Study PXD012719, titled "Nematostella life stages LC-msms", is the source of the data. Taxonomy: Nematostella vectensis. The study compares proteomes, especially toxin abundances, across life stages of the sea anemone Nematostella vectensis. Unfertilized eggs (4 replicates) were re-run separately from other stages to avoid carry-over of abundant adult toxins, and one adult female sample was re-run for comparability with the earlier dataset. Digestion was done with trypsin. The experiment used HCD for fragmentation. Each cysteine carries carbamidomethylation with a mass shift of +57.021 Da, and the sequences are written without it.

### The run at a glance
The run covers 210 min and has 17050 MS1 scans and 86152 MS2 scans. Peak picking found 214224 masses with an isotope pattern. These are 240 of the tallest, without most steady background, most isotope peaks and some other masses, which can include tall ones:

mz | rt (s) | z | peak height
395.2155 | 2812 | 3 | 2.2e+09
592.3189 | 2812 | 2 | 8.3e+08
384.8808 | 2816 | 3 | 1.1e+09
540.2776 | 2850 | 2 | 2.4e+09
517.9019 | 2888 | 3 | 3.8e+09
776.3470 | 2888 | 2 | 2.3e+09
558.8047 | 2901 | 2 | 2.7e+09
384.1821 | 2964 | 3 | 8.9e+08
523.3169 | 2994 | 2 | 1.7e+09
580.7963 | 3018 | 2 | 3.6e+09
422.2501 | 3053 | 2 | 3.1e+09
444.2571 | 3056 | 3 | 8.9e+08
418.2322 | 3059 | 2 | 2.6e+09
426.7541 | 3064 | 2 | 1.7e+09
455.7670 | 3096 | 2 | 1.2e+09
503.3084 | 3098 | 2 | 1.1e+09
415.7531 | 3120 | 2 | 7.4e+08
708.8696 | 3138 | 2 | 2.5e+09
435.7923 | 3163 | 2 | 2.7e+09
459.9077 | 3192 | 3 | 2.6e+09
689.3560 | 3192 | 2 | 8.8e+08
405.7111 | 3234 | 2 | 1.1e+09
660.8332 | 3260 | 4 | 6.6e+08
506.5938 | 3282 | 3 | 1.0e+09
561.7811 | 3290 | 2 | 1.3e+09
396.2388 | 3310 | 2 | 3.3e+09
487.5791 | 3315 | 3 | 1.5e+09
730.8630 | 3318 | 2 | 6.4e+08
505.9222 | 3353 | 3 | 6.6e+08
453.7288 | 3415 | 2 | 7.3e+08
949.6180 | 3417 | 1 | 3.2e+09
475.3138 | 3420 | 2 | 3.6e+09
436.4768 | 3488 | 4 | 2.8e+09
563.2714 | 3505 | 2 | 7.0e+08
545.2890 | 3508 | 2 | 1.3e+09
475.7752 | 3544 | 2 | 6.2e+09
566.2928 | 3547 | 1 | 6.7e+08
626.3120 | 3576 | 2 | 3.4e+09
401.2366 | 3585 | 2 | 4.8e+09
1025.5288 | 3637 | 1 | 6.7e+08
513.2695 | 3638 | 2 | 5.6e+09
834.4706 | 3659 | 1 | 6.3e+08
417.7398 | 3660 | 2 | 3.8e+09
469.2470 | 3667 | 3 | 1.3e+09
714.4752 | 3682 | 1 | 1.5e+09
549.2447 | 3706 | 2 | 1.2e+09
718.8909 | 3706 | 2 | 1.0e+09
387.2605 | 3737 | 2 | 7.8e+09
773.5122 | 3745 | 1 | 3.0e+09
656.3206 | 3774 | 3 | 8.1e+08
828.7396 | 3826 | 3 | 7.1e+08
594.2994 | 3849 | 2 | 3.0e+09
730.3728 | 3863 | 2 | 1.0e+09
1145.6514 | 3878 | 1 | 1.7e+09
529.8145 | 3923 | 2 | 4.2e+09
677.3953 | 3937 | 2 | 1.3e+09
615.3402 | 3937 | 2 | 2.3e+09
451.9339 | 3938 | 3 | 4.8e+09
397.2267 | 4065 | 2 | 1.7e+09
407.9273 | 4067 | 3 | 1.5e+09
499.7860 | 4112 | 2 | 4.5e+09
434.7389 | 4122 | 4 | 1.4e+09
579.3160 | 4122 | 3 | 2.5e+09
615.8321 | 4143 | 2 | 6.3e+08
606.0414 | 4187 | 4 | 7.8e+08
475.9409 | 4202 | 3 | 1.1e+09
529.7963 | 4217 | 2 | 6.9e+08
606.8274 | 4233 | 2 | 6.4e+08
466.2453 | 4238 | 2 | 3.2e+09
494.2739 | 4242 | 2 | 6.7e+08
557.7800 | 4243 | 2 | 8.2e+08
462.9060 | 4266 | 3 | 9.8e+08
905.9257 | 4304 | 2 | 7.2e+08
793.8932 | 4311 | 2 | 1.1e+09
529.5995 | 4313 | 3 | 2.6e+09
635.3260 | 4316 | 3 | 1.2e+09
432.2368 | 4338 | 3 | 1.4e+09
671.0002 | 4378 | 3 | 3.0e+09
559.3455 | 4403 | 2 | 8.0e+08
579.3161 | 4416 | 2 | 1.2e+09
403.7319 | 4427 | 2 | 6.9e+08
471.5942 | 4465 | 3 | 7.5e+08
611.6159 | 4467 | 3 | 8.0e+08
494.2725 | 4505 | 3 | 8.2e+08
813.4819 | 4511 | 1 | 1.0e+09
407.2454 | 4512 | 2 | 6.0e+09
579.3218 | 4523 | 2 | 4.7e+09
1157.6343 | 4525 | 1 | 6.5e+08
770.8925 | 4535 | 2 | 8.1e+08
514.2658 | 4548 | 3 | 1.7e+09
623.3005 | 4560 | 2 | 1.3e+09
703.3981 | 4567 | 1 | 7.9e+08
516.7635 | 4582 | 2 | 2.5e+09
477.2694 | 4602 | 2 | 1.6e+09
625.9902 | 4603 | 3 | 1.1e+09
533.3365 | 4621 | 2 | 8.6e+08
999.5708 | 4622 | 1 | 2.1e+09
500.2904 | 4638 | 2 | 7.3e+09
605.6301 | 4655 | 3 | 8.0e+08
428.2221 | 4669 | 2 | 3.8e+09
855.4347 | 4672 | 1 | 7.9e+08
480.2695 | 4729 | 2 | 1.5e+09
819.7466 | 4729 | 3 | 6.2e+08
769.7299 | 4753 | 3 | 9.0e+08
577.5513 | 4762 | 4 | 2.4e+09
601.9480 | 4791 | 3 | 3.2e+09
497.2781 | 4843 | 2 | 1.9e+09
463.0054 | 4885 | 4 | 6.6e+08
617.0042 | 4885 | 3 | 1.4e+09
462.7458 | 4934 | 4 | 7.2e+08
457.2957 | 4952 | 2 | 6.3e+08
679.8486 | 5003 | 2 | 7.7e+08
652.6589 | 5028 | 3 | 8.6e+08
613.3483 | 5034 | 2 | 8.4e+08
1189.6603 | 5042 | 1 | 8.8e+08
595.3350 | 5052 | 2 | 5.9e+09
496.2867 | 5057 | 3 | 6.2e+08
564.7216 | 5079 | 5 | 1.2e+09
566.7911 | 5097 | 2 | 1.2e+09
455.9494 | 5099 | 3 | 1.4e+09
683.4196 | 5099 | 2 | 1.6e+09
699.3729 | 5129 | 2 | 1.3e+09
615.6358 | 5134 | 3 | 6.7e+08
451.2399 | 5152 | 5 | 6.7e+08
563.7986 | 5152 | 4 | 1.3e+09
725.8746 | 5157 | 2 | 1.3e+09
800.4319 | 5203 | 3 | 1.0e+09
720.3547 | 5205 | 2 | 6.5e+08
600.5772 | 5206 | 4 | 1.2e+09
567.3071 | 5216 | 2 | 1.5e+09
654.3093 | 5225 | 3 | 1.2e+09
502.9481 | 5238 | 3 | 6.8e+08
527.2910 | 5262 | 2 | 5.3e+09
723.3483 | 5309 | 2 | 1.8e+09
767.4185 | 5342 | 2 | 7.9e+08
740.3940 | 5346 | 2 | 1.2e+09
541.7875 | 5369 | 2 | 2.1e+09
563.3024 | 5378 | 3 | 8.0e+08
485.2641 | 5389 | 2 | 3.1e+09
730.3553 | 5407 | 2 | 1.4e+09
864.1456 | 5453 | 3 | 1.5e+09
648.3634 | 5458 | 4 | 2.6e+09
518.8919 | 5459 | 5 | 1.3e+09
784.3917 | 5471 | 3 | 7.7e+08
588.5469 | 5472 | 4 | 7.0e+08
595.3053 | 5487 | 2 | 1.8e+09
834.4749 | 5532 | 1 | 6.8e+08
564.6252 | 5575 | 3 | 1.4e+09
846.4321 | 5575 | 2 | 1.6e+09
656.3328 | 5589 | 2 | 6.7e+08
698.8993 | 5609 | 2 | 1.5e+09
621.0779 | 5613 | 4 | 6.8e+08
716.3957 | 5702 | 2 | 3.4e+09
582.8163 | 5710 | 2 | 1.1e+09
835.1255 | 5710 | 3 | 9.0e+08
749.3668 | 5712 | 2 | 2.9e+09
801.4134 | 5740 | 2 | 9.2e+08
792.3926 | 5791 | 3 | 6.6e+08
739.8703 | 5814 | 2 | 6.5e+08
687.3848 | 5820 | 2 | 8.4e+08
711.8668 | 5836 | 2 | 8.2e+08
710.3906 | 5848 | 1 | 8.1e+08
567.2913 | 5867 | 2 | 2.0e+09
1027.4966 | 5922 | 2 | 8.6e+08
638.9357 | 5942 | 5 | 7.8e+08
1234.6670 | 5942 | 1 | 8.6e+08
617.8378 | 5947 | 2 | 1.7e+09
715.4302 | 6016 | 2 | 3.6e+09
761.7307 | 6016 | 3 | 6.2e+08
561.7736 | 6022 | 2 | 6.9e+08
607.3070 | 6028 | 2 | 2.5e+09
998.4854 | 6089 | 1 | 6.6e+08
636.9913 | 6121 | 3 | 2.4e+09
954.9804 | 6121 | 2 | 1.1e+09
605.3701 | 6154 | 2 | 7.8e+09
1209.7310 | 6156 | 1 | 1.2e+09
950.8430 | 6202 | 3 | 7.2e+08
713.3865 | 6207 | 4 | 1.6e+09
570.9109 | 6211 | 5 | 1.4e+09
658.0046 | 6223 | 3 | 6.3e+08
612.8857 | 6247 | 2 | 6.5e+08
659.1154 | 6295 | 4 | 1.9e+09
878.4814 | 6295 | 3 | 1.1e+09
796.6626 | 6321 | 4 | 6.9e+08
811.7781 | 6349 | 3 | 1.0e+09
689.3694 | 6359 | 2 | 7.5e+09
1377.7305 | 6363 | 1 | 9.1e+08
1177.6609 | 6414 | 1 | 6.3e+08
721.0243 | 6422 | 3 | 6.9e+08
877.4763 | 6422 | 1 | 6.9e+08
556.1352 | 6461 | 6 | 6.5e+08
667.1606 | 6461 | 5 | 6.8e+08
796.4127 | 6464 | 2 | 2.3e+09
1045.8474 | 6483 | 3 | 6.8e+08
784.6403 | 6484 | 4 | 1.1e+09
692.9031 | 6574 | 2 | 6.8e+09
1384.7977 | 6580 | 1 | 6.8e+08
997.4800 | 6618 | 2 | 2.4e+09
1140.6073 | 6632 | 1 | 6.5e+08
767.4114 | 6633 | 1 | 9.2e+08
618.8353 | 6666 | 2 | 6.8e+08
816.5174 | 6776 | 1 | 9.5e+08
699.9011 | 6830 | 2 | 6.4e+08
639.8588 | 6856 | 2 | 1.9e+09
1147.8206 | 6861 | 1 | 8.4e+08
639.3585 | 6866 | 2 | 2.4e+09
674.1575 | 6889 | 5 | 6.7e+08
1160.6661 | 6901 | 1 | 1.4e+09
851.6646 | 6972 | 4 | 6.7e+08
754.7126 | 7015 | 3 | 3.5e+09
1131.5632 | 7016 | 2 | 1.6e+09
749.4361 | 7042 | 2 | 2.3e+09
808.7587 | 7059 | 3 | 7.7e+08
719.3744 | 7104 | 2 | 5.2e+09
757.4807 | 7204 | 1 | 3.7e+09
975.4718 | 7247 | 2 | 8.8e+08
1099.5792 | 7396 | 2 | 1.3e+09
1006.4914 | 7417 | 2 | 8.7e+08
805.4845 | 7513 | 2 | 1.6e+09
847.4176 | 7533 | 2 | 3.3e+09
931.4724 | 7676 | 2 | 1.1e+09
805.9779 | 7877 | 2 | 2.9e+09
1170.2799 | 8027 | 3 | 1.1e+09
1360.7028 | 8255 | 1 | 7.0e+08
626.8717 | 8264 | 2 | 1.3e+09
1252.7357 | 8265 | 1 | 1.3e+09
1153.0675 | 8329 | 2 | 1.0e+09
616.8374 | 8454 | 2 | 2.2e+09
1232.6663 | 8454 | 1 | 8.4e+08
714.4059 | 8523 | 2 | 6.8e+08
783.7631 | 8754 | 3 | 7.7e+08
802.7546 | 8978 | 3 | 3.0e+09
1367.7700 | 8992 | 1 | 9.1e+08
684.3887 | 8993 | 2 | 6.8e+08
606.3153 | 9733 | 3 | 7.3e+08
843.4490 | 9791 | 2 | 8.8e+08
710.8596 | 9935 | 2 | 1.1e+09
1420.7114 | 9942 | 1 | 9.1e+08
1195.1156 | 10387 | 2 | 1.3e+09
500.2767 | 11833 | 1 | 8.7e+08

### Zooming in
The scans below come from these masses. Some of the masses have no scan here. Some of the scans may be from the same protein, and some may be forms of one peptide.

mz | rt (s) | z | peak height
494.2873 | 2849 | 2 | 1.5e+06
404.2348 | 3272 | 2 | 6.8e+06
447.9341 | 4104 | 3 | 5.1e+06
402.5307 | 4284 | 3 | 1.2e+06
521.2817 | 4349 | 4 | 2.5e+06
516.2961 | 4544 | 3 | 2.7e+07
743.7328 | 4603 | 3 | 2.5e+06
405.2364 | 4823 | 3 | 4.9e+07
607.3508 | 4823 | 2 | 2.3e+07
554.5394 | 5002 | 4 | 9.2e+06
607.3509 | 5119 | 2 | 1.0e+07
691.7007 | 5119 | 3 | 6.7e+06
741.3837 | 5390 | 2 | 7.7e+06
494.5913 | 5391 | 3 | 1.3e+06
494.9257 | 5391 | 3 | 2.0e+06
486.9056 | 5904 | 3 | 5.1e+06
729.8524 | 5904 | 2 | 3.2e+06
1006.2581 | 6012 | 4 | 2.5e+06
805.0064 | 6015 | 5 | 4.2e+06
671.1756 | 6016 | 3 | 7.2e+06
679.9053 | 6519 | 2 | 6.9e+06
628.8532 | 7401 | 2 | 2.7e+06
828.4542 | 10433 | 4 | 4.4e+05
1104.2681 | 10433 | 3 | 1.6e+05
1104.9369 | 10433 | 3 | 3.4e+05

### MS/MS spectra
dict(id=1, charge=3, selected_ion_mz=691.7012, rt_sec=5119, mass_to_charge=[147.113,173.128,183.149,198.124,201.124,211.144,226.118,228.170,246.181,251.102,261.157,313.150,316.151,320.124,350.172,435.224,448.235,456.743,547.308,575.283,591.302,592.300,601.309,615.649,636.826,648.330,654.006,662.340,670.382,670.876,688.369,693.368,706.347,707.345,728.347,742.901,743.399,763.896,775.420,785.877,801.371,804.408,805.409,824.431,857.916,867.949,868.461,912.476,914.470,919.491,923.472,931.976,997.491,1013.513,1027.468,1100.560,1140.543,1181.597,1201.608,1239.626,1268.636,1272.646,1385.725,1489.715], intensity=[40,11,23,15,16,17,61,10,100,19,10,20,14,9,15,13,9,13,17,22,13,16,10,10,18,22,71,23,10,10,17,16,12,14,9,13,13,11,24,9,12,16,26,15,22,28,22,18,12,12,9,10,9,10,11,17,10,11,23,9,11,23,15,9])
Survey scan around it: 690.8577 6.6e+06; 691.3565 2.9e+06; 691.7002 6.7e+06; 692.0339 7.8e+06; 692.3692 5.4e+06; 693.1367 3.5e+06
Peak annotations: y1 at 147.11, a2 at 183.15, internal PQ-CO at 198.12, b2 at 211.14, internal PQ at 226.12, y2-H2O at 228.17, y2 at 246.18, internal SY at 251.10, internal PQS at 313.15, internal SYV at 350.17, y4 at 448.24, y8^2 at 456.74, y5 at 547.31, internal PQSYV at 575.28, y11-H2O^2 at 592.30, y11^2 at 601.31, y12^2 at 636.83, y18^3 at 654.01, y6 at 662.34, b6 at 688.37, y13^2 at 693.37, y14^2 at 742.90, y14^2 13C at 743.40, b14^2 at 763.90, y7 at 775.42, y15^2 at 824.43, y16^2 at 867.95, y8 at 912.48, b17^2 at 914.47, y17-NH3^2 at 923.47, y17^2 at 931.98, y10 at 1100.56, y11 at 1201.61, y12 at 1272.65, y13 at 1385.73
Candidate: IPQSYVIATSTHIDVSDVK (99%)
Protein: Large ribosomal subunit protein eL6 (NEMVEDRAFT_v1g236919, A7S4S4)

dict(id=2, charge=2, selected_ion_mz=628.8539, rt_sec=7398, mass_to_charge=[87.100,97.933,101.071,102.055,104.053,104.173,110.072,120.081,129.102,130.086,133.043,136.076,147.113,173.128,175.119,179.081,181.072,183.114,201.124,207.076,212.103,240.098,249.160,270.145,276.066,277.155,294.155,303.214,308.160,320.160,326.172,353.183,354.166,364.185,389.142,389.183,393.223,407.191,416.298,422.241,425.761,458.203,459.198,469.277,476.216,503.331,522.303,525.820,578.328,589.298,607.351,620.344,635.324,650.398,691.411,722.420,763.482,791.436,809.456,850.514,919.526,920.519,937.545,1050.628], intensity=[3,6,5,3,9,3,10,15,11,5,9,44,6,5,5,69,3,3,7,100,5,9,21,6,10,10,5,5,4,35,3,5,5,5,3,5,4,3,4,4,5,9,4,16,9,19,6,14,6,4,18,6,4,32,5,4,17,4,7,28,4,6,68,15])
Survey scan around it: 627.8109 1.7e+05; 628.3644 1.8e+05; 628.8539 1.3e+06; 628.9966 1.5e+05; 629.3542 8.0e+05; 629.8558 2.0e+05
Peak annotations: imm F at 120.08, y1-H2O at 129.10, y1-NH3 at 130.09, imm Y at 136.08, y1 at 147.11, internal LS-CO at 173.13, a1 at 179.08, internal LS-H2O at 183.11, internal LS at 201.12, b1 at 207.08, y2 at 303.21, b2 at 320.16, b3-H2O at 389.18, b3 at 407.19, y3 at 416.30, y7^2 at 425.76, y8^2 at 469.28, b4-H2O at 476.22, y4 at 503.33, y9^2 at 525.82, b5-H2O at 589.30, p-NH3^2 at 620.34, y5 at 650.40, y6 at 763.48, y7 at 850.51, y8-NH3 at 920.52, y8 at 937.55, y9 at 1050.63
Candidate: (carb)-YLSSLFSLRK (80%)
Protein: Large ribosomal subunit protein eL6 (NEMVEDRAFT_v1g236919, A7S4S4), if the peptide is right

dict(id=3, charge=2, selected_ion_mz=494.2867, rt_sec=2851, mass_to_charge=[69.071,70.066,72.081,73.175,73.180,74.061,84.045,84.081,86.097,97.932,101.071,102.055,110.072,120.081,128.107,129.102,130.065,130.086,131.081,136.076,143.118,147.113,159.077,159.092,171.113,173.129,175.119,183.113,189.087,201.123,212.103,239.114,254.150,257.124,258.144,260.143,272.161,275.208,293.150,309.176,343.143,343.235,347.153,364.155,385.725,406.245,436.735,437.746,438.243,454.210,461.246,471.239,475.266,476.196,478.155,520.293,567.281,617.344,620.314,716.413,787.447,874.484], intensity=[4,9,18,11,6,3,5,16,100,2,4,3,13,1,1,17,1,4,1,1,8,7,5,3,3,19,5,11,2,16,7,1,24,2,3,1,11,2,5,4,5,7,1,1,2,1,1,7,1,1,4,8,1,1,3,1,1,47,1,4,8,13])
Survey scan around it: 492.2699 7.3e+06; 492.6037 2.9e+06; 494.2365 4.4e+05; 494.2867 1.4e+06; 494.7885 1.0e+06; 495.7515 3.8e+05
Peak annotations: imm P at 70.07, imm V at 72.08, imm K-NH3 at 84.08, imm L/I at 86.10, y1-H2O at 129.10, y1-NH3 at 130.09, internal SA-CO at 131.08, internal AV-CO at 143.12, y1 at 147.11, internal SA at 159.08, internal AV at 171.11, a2 at 173.13, b2-H2O at 183.11, b2 at 201.12, internal PN at 212.10, b3-H2O at 254.15, internal SAV at 258.14, internal MK at 260.14, b3 at 272.16, y2 at 275.21, y5^2 at 309.18, internal PNM at 343.14, y3 at 406.25, y8^2 at 437.75, internal PNMK at 471.24, y4 at 520.29, y5 at 617.34, y6 at 716.41, y7 at 787.45, y8 at 874.48
Candidate: ISAVPNMKK (99%)
Protein: Large ribosomal subunit protein eL6 (NEMVEDRAFT_v1g236919, A7S4S4)

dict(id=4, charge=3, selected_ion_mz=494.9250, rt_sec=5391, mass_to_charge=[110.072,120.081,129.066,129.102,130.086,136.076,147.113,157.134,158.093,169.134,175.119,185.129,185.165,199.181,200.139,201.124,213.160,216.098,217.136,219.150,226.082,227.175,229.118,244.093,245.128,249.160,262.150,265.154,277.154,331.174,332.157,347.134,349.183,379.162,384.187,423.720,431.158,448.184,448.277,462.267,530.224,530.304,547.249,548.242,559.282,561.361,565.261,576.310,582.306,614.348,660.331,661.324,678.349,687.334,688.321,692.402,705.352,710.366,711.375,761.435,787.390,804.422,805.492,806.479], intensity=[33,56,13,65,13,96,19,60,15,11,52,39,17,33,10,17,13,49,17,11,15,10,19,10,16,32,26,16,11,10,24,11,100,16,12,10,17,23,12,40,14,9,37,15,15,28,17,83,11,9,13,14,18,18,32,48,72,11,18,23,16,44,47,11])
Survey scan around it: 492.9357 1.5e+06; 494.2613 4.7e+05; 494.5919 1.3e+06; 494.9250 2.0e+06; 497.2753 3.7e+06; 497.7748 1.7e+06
Peak annotations: imm Y at 136.08, y1-NH3 at 158.09, y1 at 175.12, internal VI-CO at 185.17, internal LS at 201.12, internal VI at 213.16, b2 at 216.10, internal EN-H2O at 226.08, internal VE at 229.12, internal EN at 244.09, y2 at 262.15, y3-H2O at 331.17, y3-NH3 at 332.16, y3 at 349.18, b3 at 379.16, b4-H2O at 448.18, y4 at 462.27, b5-H2O at 547.25, y5-NH3 at 559.28, b5 at 565.26, y5 at 576.31, b6-H2O at 660.33, b6-NH3 at 661.32, b6 at 678.35, y6-NH3 at 688.32, y6 at 705.35, y7-NH3 at 787.39, y7 at 804.42
Candidate: TNYSVIVENLSSR picked at isotope +1 (99%)
Protein: RRM domain-containing protein (NEMVEDRAFT_v1g26678, A7SAJ5)

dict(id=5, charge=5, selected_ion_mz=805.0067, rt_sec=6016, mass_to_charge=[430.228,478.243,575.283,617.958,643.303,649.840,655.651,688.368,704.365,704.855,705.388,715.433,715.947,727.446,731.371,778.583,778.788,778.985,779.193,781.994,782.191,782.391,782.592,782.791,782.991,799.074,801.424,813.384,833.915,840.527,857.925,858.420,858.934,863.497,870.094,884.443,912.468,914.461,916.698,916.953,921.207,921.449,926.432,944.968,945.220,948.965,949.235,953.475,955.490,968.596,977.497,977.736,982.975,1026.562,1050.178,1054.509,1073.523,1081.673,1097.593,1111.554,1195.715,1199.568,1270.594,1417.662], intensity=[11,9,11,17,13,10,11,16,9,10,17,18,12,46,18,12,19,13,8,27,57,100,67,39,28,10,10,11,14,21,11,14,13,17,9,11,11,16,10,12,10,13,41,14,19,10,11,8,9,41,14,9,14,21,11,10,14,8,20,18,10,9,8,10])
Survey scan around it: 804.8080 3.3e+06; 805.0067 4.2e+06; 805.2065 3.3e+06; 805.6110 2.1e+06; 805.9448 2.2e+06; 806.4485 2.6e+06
Peak annotations: y4 at 430.23, y8^2 at 478.24, internal PQSYV at 575.28, y16^3 at 617.96, b12^2 at 649.84, y17^3 at 655.65, b6 at 688.37, y6 at 705.39, y19^3 at 731.37, y35^5 at 781.99, y35^5 13C at 782.19, y35^5 13C2 at 782.39, y35^5 13C3 at 782.59, y14^2 at 813.38, y23^3 at 870.09, b17^2 at 914.46, y16^2 at 926.43, y25^3 at 953.48, y8 at 955.49, y17^2 at 982.98, y29^3 at 1073.52, y10 at 1199.57, y11 at 1270.59, y12 at 1417.66
Candidate: IPQSYVIATSTHIDVSDVKLPEHAFADESYFKGEPK picked at isotope +2 (90%)
Protein: Large ribosomal subunit protein eL6 (NEMVEDRAFT_v1g236919, A7S4S4)

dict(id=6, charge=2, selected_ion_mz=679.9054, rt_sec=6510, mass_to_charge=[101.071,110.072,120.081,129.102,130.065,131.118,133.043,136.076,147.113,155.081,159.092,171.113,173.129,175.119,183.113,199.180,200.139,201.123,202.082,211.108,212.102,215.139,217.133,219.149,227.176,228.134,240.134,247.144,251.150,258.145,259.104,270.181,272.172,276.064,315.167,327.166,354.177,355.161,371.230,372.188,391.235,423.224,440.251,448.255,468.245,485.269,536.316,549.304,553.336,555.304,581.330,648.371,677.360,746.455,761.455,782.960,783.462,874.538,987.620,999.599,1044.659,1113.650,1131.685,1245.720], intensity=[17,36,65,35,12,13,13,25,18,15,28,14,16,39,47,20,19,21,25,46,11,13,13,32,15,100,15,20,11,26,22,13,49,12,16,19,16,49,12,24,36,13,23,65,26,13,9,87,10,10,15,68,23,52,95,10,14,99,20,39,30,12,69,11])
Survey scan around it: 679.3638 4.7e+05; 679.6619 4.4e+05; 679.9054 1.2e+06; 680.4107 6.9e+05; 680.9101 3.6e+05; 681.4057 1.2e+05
Peak annotations: imm F at 120.08, y1-H2O at 129.10, y1 at 147.11, internal GP at 155.08, internal GL at 171.11, internal VT-CO at 173.13, internal VT-H2O at 183.11, internal LL-CO at 199.18, a2 at 200.14, internal VT at 201.12, internal NS at 202.08, b2-NH3 at 211.11, internal LL at 227.18, b2 at 228.13, internal SGL-H2O at 240.13, internal SGL at 258.15, internal NSG at 259.10, b3 at 315.17, b4-H2O at 354.18, b4-NH3 at 355.16, internal SGLL at 371.23, b4 at 372.19, y3 at 391.24, y4 at 448.26, b5-NH3 at 468.25, b5 at 485.27, y5 at 549.30, b6-NH3 at 581.33, y6 at 648.37, y7 at 761.46, y8 at 874.54, y9 at 987.62, y11 at 1131.69, y12 at 1245.72
Candidate: LNSGLLLVTGPFK (99%)
Protein: Large ribosomal subunit protein eL6 (NEMVEDRAFT_v1g236919, A7S4S4)

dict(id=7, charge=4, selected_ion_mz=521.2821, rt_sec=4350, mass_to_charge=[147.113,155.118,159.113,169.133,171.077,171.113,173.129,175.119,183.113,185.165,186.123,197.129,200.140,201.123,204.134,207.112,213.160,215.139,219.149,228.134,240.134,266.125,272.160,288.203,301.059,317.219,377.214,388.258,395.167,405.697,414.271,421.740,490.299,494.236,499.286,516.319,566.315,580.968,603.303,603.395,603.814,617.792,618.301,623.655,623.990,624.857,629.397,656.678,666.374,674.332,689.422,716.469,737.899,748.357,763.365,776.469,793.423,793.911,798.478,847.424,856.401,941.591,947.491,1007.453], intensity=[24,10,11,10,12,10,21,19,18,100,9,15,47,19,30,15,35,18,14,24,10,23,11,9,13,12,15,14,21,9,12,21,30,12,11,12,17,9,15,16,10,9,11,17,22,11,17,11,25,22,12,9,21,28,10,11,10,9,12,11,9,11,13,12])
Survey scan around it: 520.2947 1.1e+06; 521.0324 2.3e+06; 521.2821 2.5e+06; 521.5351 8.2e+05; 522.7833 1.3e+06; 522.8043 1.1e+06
Peak annotations: y1 at 147.11, y3^2 at 159.11, a2 at 185.17, y2-H2O at 186.12, y2 at 204.13, b2 at 213.16, internal VAG at 228.13, internal AGH at 266.13, y3 at 317.22, y4 at 388.26, internal AGHE at 395.17, y5-NH3 at 499.29, y5 at 516.32, y15^3 at 580.97, y17^3 at 623.66, y17^3 13C at 623.99, y11^2 at 624.86, y6 at 629.40, y18^3 at 656.68, y13^2 at 737.90, y7 at 776.47, y14-NH3^2 at 793.91, b15^2 at 847.42
Candidate: IVAGHEPEKTNEFLQALGK picked at isotope +1 (99%)
Protein: TRAF3-interacting protein 1 (NEMVEDRAFT_v1g163923, A7RXQ3)

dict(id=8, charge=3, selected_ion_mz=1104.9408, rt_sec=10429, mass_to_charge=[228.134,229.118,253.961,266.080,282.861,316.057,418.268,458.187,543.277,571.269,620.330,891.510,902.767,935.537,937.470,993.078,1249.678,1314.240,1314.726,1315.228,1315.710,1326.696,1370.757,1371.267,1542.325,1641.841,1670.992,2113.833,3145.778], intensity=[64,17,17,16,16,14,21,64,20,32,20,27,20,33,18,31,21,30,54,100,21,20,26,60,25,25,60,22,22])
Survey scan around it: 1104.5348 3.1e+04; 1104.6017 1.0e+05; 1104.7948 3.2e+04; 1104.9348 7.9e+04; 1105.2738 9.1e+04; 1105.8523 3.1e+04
Peak annotations: b2 at 228.13, internal LD at 229.12, y4 at 418.27, b4 at 458.19, a5 at 543.28, b5 at 571.27, y16-NH3^2 at 891.51, y17^2 at 935.54, y22^2 at 1249.68, y23^2 at 1314.24, y24^2 at 1370.76, y24^2 13C at 1371.27, y27^2 at 1542.33, y15 at 1670.99
Candidate: NLDDIIEECLLLAQPLLAHIHCLVVTLGK picked at isotope +2 (90%)
Protein: Carbohydrate kinase PfkB domain-containing protein (NEMVEDRAFT_v1g192278, A7SQ37)

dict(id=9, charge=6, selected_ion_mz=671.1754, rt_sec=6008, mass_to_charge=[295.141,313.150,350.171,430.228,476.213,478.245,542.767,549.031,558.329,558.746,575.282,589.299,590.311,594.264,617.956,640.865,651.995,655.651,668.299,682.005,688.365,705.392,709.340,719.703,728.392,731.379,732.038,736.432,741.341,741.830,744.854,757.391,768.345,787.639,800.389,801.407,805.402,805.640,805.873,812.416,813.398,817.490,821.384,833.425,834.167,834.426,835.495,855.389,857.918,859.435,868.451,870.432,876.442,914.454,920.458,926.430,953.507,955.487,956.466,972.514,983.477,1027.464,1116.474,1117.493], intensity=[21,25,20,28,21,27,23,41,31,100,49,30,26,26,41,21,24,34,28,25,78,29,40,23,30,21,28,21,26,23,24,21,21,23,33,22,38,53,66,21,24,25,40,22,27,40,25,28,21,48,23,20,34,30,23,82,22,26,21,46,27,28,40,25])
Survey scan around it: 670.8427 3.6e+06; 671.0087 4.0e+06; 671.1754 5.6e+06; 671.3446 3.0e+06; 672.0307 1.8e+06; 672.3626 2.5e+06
Peak annotations: internal PQS-H2O at 295.14, internal PQS at 313.15, internal SYV at 350.17, y4 at 430.23, internal PQSY at 476.21, y8^2 at 478.25, y9^2 at 542.77, y5 at 558.33, internal PQSYV at 575.28, b5 at 589.30, y16^3 at 617.96, y17^3 at 655.65, b6 at 688.37, y6 at 705.39, y12^2 at 709.34, y19^3 at 731.38, y13^2 at 744.85, y7 at 868.45, b17^2 at 914.45, y16^2 at 926.43, y8 at 955.49
Candidate: IPQSYVIATSTHIDVSDVKLPEHAFADESYFKGEPK picked at isotope +3 (90%)
Protein: Large ribosomal subunit protein eL6 (NEMVEDRAFT_v1g236919, A7S4S4)

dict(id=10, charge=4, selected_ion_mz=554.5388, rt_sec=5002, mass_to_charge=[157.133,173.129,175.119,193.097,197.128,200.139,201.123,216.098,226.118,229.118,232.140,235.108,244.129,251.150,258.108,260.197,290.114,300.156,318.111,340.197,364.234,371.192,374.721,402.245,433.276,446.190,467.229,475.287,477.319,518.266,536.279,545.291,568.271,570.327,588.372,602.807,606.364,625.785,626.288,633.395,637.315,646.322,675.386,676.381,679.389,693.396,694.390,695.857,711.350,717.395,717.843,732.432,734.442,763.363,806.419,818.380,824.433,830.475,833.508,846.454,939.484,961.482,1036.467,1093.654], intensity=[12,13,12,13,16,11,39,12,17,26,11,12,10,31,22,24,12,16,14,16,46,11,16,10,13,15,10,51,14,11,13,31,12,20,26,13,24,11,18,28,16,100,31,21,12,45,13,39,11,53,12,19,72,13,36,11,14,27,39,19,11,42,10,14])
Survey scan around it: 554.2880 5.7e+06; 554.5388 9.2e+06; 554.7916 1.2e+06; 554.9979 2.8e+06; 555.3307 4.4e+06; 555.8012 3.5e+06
Peak annotations: no ion series assigned
Candidate: unassigned

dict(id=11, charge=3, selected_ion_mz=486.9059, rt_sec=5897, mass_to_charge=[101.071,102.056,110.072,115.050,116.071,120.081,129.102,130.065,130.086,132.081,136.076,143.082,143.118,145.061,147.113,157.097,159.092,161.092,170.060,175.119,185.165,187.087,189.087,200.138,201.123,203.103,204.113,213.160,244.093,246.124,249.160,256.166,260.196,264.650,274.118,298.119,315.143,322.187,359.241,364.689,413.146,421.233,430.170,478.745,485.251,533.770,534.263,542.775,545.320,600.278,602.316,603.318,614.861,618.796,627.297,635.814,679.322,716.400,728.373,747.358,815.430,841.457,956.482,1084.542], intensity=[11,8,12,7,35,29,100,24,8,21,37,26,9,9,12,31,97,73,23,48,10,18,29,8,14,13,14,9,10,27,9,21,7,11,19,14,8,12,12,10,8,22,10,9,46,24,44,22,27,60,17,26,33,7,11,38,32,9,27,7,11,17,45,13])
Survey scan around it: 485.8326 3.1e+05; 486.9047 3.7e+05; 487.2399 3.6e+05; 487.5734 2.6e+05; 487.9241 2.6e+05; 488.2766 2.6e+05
Peak annotations: imm Q at 101.07, imm F at 120.08, imm Y at 136.08, imm W at 159.09, a2 at 161.09, y1 at 175.12, b2 at 189.09, internal QD at 244.09, internal SW-CO at 246.12, internal SW at 274.12, internal WQ at 315.14, y2 at 322.19, y5^2 at 364.69, y6^2 at 421.23, internal WQD at 430.17, y7^2 at 478.75, y3 at 485.25, y8-H2O^2 at 533.77, y8-NH3^2 at 534.26, y8^2 at 542.78, y4 at 600.28, y9-NH3^2 at 627.30, y9^2 at 635.81, y5 at 728.37, y6 at 841.46, y7 at 956.48, y8 at 1084.54
Candidate: TSWQDLKDYFR (99%)
Protein: RRM domain-containing protein (NEMVEDRAFT_v1g26678, A7SAJ5)

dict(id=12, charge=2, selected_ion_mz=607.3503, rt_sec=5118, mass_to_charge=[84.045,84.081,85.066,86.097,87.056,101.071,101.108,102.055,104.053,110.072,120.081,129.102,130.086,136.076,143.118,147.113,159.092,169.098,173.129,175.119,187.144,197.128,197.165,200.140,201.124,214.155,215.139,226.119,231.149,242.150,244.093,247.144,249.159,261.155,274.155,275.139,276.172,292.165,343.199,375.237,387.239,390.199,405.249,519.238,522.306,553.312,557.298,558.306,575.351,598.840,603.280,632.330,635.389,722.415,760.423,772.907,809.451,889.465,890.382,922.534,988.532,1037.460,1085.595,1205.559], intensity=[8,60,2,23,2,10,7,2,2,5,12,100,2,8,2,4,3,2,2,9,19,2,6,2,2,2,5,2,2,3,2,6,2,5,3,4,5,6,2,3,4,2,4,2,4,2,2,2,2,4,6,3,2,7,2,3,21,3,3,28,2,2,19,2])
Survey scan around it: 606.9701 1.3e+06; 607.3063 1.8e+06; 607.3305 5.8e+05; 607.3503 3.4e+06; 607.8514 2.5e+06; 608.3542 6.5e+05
Peak annotations: imm K-NH3 at 84.08, imm L/I at 86.10, a1 at 101.11, imm F at 120.08, imm Y at 136.08, y1 at 175.12, b2-H2O at 274.16, b2-NH3 at 275.14, b2 at 292.17, y3 at 375.24, b3-H2O at 387.24, b3 at 405.25, y4 at 522.31, p-NH3^2 at 598.84, y5 at 635.39, y6 at 722.42, y7 at 809.45, y8 at 922.53, y9 at 1085.60
Candidate: KYLSSLFSLR (99%)
Protein: Large ribosomal subunit protein eL6 (NEMVEDRAFT_v1g236919, A7S4S4)

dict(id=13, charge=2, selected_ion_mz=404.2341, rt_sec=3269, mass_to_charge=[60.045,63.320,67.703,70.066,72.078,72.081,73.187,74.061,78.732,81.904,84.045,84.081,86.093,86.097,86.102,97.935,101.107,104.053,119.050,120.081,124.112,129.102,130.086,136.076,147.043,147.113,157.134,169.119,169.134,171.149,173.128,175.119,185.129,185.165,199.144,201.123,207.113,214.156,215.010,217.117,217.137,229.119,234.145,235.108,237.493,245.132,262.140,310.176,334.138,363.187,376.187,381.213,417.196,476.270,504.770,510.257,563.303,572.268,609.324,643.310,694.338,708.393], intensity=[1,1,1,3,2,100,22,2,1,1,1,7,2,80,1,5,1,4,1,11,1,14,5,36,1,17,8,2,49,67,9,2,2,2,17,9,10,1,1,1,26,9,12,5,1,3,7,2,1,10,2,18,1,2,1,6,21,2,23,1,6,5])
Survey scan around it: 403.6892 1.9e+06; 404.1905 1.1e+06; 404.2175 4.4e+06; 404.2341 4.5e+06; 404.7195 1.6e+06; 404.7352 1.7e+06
Peak annotations: imm S at 60.05, imm V at 72.08, imm E-H2O at 84.05, imm K-NH3 at 84.08, imm K at 101.11, imm F at 120.08, y1-H2O at 129.10, y1-NH3 at 130.09, y1 at 147.11, a2 at 171.15, b2 at 199.14, internal VE-CO at 201.12, internal FS-CO at 207.11, y2-NH3 at 217.12, internal VE at 229.12, y2 at 234.15, internal FS at 235.11, internal VEF at 376.19, y3 at 381.21, y4 at 510.26, y5 at 609.32, y6 at 708.39
Candidate: VVVEFSK (99%)
Protein: RRM domain-containing protein (NEMVEDRAFT_v1g26678, A7SAJ5)

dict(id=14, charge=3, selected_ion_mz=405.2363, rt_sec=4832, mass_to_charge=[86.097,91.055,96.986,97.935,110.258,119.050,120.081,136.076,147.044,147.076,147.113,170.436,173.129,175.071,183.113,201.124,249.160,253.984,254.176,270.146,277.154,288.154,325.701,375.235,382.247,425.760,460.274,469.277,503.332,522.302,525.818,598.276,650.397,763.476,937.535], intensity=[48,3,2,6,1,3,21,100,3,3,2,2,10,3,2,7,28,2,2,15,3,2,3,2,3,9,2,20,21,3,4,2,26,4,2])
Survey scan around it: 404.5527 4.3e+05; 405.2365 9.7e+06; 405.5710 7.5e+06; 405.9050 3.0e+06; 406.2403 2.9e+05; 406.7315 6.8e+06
Peak annotations: imm L/I at 86.10, imm F at 120.08, imm Y at 136.08, internal SS-CO at 147.08, y1 at 147.11, internal LS-CO at 173.13, internal SS at 175.07, internal LS-H2O at 183.11, internal LS at 201.12, a2 at 249.16, internal LSS-H2O at 270.15, b2 at 277.15, internal LSS at 288.15, y5^2 at 325.70, y6^2 at 382.25, y7^2 at 425.76, y8-H2O^2 at 460.27, y8^2 at 469.28, y4 at 503.33, y9^2 at 525.82, y5 at 650.40, y6 at 763.48, y8 at 937.54
Candidate: YLSSLFSLRK (99%)
Protein: Large ribosomal subunit protein eL6 (NEMVEDRAFT_v1g236919, A7S4S4)

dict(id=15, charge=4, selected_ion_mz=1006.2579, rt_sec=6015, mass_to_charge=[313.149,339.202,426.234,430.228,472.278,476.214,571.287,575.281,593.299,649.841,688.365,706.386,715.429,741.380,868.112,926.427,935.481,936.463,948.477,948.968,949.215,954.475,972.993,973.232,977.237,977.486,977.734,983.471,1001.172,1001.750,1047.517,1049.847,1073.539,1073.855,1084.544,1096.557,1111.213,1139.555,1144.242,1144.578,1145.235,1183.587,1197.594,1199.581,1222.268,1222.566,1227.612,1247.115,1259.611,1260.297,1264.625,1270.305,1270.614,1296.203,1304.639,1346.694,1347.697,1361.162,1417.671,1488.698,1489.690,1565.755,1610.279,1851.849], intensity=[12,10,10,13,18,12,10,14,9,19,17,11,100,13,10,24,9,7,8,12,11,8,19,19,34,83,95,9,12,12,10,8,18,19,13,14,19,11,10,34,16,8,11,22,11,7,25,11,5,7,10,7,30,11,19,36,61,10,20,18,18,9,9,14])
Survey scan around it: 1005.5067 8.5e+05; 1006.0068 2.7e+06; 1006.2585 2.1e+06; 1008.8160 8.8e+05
Peak annotations: internal PQS at 313.15, b3 at 339.20, b4 at 426.23, y4 at 430.23, internal PQSY at 476.21, b5-H2O at 571.29, internal PQSYV at 575.28, b12^2 at 649.84, b6 at 688.37, b13^2 at 706.39, b24^3 at 868.11, y16^2 at 926.43, y35^4 at 977.24, y35^4 13C at 977.49, y35^4 13C2 at 977.73, y28^3 at 1049.85, y29^3 at 1073.54, y9 at 1084.54, y19^2 at 1096.56, y30^3 at 1111.21, y31^3 at 1144.24, b11-NH3 at 1144.58, y21^2 at 1197.59, y10 at 1199.58, y33^3 at 1227.61, y22^2 at 1247.12, y34^3 at 1270.31, y11 at 1270.61, y23^2 at 1304.64, y24^2 at 1361.16, y12 at 1417.67, y13 at 1488.70, y13 13C at 1489.69, y28-NH3^2 at 1565.76, y16 at 1851.85
Candidate: IPQSYVIATSTHIDVSDVKLPEHAFADESYFKGEPK picked at isotope +3 (99%)
Protein: Large ribosomal subunit protein eL6 (NEMVEDRAFT_v1g236919, A7S4S4)

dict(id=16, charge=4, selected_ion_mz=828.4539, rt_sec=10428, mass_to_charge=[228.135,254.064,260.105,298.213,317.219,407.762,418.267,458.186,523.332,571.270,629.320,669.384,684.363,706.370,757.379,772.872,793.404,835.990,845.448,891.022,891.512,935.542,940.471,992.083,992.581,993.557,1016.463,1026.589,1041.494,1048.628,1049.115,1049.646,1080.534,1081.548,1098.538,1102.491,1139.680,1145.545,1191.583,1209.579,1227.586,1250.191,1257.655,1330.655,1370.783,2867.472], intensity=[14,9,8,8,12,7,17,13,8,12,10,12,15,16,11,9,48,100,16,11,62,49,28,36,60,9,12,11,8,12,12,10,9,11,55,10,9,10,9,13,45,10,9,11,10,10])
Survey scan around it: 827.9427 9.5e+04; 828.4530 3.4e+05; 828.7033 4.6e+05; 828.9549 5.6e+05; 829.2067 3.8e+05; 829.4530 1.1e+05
Peak annotations: b2 at 228.14, internal LLA at 298.21, y3 at 317.22, y4 at 418.27, b4 at 458.19, b5 at 571.27, b6 at 684.36, y15^2 at 835.99, y16-H2O^2 at 891.02, y16-NH3^2 at 891.51, y17^2 at 935.54, y18^2 at 992.08, y18^2 13C at 992.58, y9 at 1026.59, y19^2 at 1048.63, b9 at 1102.49, y10 at 1139.68, y24^2 at 1370.78
Candidate: NLDDIIEECLLLAQPLLAHIHCLVVTLGK (90%)
Protein: Carbohydrate kinase PfkB domain-containing protein (NEMVEDRAFT_v1g192278, A7SQ37)

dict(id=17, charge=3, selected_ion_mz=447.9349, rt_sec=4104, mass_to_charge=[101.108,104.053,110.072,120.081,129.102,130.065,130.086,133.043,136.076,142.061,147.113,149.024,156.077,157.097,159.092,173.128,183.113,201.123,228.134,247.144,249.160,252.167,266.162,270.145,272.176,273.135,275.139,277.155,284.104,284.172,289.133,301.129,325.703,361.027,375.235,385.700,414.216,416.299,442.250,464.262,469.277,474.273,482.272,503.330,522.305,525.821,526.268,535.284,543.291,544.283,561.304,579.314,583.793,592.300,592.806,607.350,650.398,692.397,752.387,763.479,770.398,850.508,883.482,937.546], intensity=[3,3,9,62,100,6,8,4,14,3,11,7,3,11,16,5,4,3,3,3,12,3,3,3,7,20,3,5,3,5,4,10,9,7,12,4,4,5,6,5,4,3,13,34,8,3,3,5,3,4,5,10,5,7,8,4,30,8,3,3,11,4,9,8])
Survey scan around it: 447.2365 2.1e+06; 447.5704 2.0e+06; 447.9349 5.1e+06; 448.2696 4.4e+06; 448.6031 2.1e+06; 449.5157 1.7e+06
Relative to scan 14, the neutral mass is about 128.10 Da heavier. Recurring here: scan 14's y1, y4, y5, y5^2, y6, y8, y8^2 and y9^2.
Peak annotations: a1 at 101.11, imm F at 120.08, y1-H2O at 129.10, y1-NH3 at 130.09, imm Y at 136.08, y1 at 147.11, y4^2 at 252.17, b2-NH3 at 275.14, y5^2 at 325.70, y3 at 416.30, y8^2 at 469.28, b4-H2O at 474.27, y4 at 503.33, y9^2 at 525.82, b5-H2O at 561.30, b5 at 579.31, y10^2 at 607.35, y5 at 650.40, b6 at 692.40, y6 at 763.48, y7 at 850.51, y8 at 937.55
Candidate: KYLSSLFSLRK (99%)
Protein: Large ribosomal subunit protein eL6 (NEMVEDRAFT_v1g236919, A7S4S4)

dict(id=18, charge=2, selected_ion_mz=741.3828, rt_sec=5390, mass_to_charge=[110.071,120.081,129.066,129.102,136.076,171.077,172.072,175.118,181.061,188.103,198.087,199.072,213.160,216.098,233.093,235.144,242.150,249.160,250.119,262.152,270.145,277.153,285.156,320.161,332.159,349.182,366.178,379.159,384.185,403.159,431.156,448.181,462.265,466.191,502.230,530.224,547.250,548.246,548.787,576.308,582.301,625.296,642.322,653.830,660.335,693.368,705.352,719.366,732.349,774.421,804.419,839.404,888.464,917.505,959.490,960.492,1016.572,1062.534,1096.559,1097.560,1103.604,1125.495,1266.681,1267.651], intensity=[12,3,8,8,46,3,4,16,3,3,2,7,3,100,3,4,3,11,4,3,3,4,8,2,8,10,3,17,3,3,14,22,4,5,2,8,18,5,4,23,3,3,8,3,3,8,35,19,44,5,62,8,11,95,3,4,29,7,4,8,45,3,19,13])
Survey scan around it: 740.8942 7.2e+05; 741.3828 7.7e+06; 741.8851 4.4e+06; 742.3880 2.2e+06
Peak annotations: imm Y at 136.08, y1 at 175.12, a2 at 188.10, b2-H2O at 198.09, b2-NH3 at 199.07, internal VI at 213.16, b2 at 216.10, y2 at 262.15, y3-NH3 at 332.16, y3 at 349.18, b3 at 379.16, b4-H2O at 448.18, y4 at 462.27, b4 at 466.19, b5-H2O at 547.25, y5 at 576.31, b6-H2O at 660.34, y6 at 705.35, y7 at 804.42, y8 at 917.51, y9 at 1016.57, y10 at 1103.60
Candidate: TNYSVIVENLSSR (99%)
Protein: RRM domain-containing protein (NEMVEDRAFT_v1g26678, A7SAJ5)

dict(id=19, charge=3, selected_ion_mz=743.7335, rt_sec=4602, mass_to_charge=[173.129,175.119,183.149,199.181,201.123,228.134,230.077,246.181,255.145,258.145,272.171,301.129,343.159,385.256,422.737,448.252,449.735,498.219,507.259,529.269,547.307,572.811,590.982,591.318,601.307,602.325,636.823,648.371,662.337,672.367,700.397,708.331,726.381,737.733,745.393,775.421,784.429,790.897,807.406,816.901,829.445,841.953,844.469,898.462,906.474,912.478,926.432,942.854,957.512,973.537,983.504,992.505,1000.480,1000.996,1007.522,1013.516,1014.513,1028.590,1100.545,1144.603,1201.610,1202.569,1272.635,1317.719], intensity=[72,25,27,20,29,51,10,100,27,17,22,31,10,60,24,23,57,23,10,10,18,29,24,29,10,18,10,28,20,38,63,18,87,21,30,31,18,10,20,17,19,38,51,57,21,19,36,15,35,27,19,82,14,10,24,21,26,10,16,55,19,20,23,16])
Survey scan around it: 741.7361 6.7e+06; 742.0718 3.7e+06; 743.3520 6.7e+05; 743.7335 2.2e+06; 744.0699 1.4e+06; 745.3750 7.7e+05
Relative to scan 1, the neutral mass is about 156.10 Da heavier. Recurring here: that scan's y6, y7, y8, y10, y11, y11^2, y12 and y12^2. Moved by the same mass, divided by the ion's charge: scan 1's b6 to 844.47 (b7 here), b14^2 to 841.95 (b15^2 here), b17^2 to 992.51 (b18^2 here).
Peak annotations: b3-H2O^2 at 175.12, y2 at 246.18, b7^2 at 422.74, y9^2 at 507.26, y5 at 547.31, y11^2 at 601.31, y12^2 at 636.82, y6 at 662.34, p-H2O^3 at 737.73, b6 at 745.39, y7 at 775.42, b14^2 at 784.43, b15^2 at 841.95, b7 at 844.47, y8 at 912.48, b18-H2O^2 at 983.50, b18^2 at 992.51, y9 at 1013.52, y9 13C at 1014.51, b9 at 1028.59, y10 at 1100.55, y11 at 1201.61, y12 at 1272.64, b12 at 1317.72
Candidate: RIPQSYVIATSTHIDVSDVK (99%)
Protein: Large ribosomal subunit protein eL6 (NEMVEDRAFT_v1g236919, A7S4S4)

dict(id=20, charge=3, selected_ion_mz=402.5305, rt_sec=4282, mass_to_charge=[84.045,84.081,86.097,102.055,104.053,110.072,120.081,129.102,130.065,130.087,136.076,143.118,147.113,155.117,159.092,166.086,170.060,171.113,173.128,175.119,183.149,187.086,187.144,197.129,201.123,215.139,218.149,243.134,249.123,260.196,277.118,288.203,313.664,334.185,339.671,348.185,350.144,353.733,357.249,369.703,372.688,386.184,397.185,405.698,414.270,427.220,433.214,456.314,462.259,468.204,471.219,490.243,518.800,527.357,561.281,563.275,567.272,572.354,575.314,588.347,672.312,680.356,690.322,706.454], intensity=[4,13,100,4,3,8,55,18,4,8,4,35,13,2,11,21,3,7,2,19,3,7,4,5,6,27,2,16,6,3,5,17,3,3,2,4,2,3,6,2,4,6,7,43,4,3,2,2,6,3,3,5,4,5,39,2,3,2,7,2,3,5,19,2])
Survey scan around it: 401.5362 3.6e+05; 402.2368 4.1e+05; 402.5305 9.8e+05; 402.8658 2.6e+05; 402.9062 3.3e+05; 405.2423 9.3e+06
Peak annotations: imm Q-NH3 at 84.05, imm K-NH3 at 84.08, imm M at 104.05, imm H at 110.07, imm F at 120.08, y1 at 166.09, b6-NH3^2 at 339.67, b6^2 at 348.19, internal PHD at 350.14, b7-NH3^2 at 397.19, b7^2 at 405.70, b8^2 at 471.22
Candidate: KGQFPHDMVF (90%)
Protein: Large ribosomal subunit protein eL6 (NEMVEDRAFT_v1g236919, A7S4S4)

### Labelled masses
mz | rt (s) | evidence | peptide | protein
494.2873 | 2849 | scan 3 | ISAVPNMKK | Large ribosomal subunit protein eL6 (A7S4S4)
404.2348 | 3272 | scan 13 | VVVEFSK | RRM domain-containing protein (A7SAJ5)
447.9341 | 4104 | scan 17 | KYLSSLFSLRK | Large ribosomal subunit protein eL6 (A7S4S4)
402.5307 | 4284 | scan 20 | KGQFPHDMVF | Large ribosomal subunit protein eL6 (A7S4S4)
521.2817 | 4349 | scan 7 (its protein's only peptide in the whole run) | IVAGHEPEKTNEFLQALGK picked at isotope +1 | TRAF3-interacting protein 1 (A7RXQ3) (rests on one peptide)
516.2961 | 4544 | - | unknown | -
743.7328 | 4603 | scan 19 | RIPQSYVIATSTHIDVSDVK | Large ribosomal subunit protein eL6 (A7S4S4)
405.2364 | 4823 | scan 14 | YLSSLFSLRK | Large ribosomal subunit protein eL6 (A7S4S4)
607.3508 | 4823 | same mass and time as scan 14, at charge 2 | YLSSLFSLRK | Large ribosomal subunit protein eL6 (A7S4S4)
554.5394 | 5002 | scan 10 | unknown | -
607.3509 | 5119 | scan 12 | KYLSSLFSLR | Large ribosomal subunit protein eL6 (A7S4S4)
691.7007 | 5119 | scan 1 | IPQSYVIATSTHIDVSDVK | Large ribosomal subunit protein eL6 (A7S4S4)
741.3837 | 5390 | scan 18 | TNYSVIVENLSSR | RRM domain-containing protein (A7SAJ5)
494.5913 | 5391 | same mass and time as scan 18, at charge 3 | TNYSVIVENLSSR | RRM domain-containing protein (A7SAJ5)
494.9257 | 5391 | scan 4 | TNYSVIVENLSSR picked at isotope +1 | RRM domain-containing protein (A7SAJ5)
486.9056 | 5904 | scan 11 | TSWQDLKDYFR | RRM domain-containing protein (A7SAJ5)
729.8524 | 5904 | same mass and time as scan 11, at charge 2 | TSWQDLKDYFR | RRM domain-containing protein (A7SAJ5)
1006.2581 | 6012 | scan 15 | IPQSYVIATSTHIDVSDVKLPEHAFADESYFKGEPK picked at isotope +3 | Large ribosomal subunit protein eL6 (A7S4S4)
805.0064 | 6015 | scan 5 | IPQSYVIATSTHIDVSDVKLPEHAFADESYFKGEPK picked at isotope +2 | Large ribosomal subunit protein eL6 (A7S4S4)
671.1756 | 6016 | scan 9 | IPQSYVIATSTHIDVSDVKLPEHAFADESYFKGEPK picked at isotope +3 | Large ribosomal subunit protein eL6 (A7S4S4)
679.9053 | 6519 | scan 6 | LNSGLLLVTGPFK | Large ribosomal subunit protein eL6 (A7S4S4)
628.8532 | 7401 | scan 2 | (carb)-YLSSLFSLRK (uncertain) | Large ribosomal subunit protein eL6 (A7S4S4), if the peptide is right
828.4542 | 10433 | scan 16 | NLDDIIEECLLLAQPLLAHIHCLVVTLGK | Carbohydrate kinase PfkB domain-containing protein (A7SQ37)
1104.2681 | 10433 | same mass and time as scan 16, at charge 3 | NLDDIIEECLLLAQPLLAHIHCLVVTLGK | Carbohydrate kinase PfkB domain-containing protein (A7SQ37)
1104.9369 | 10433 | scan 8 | NLDDIIEECLLLAQPLLAHIHCLVVTLGK picked at isotope +2 | Carbohydrate kinase PfkB domain-containing protein (A7SQ37)

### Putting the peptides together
- Scans 1, 3, 5, 6, 9, 12, 14, 15, 17, 19 and 20: 9 peptides of Large ribosomal subunit protein eL6 (NEMVEDRAFT_v1g236919, A7S4S4). These scans cover residues 124-136, 144-180 and 217-244 of its 244 residues. Scan 2 may belong here too.
- Scans 4, 11, 13 and 18: 3 peptides of RRM domain-containing protein (NEMVEDRAFT_v1g26678, A7SAJ5). These scans cover residues 65-71 and 105-128 of its 200 residues.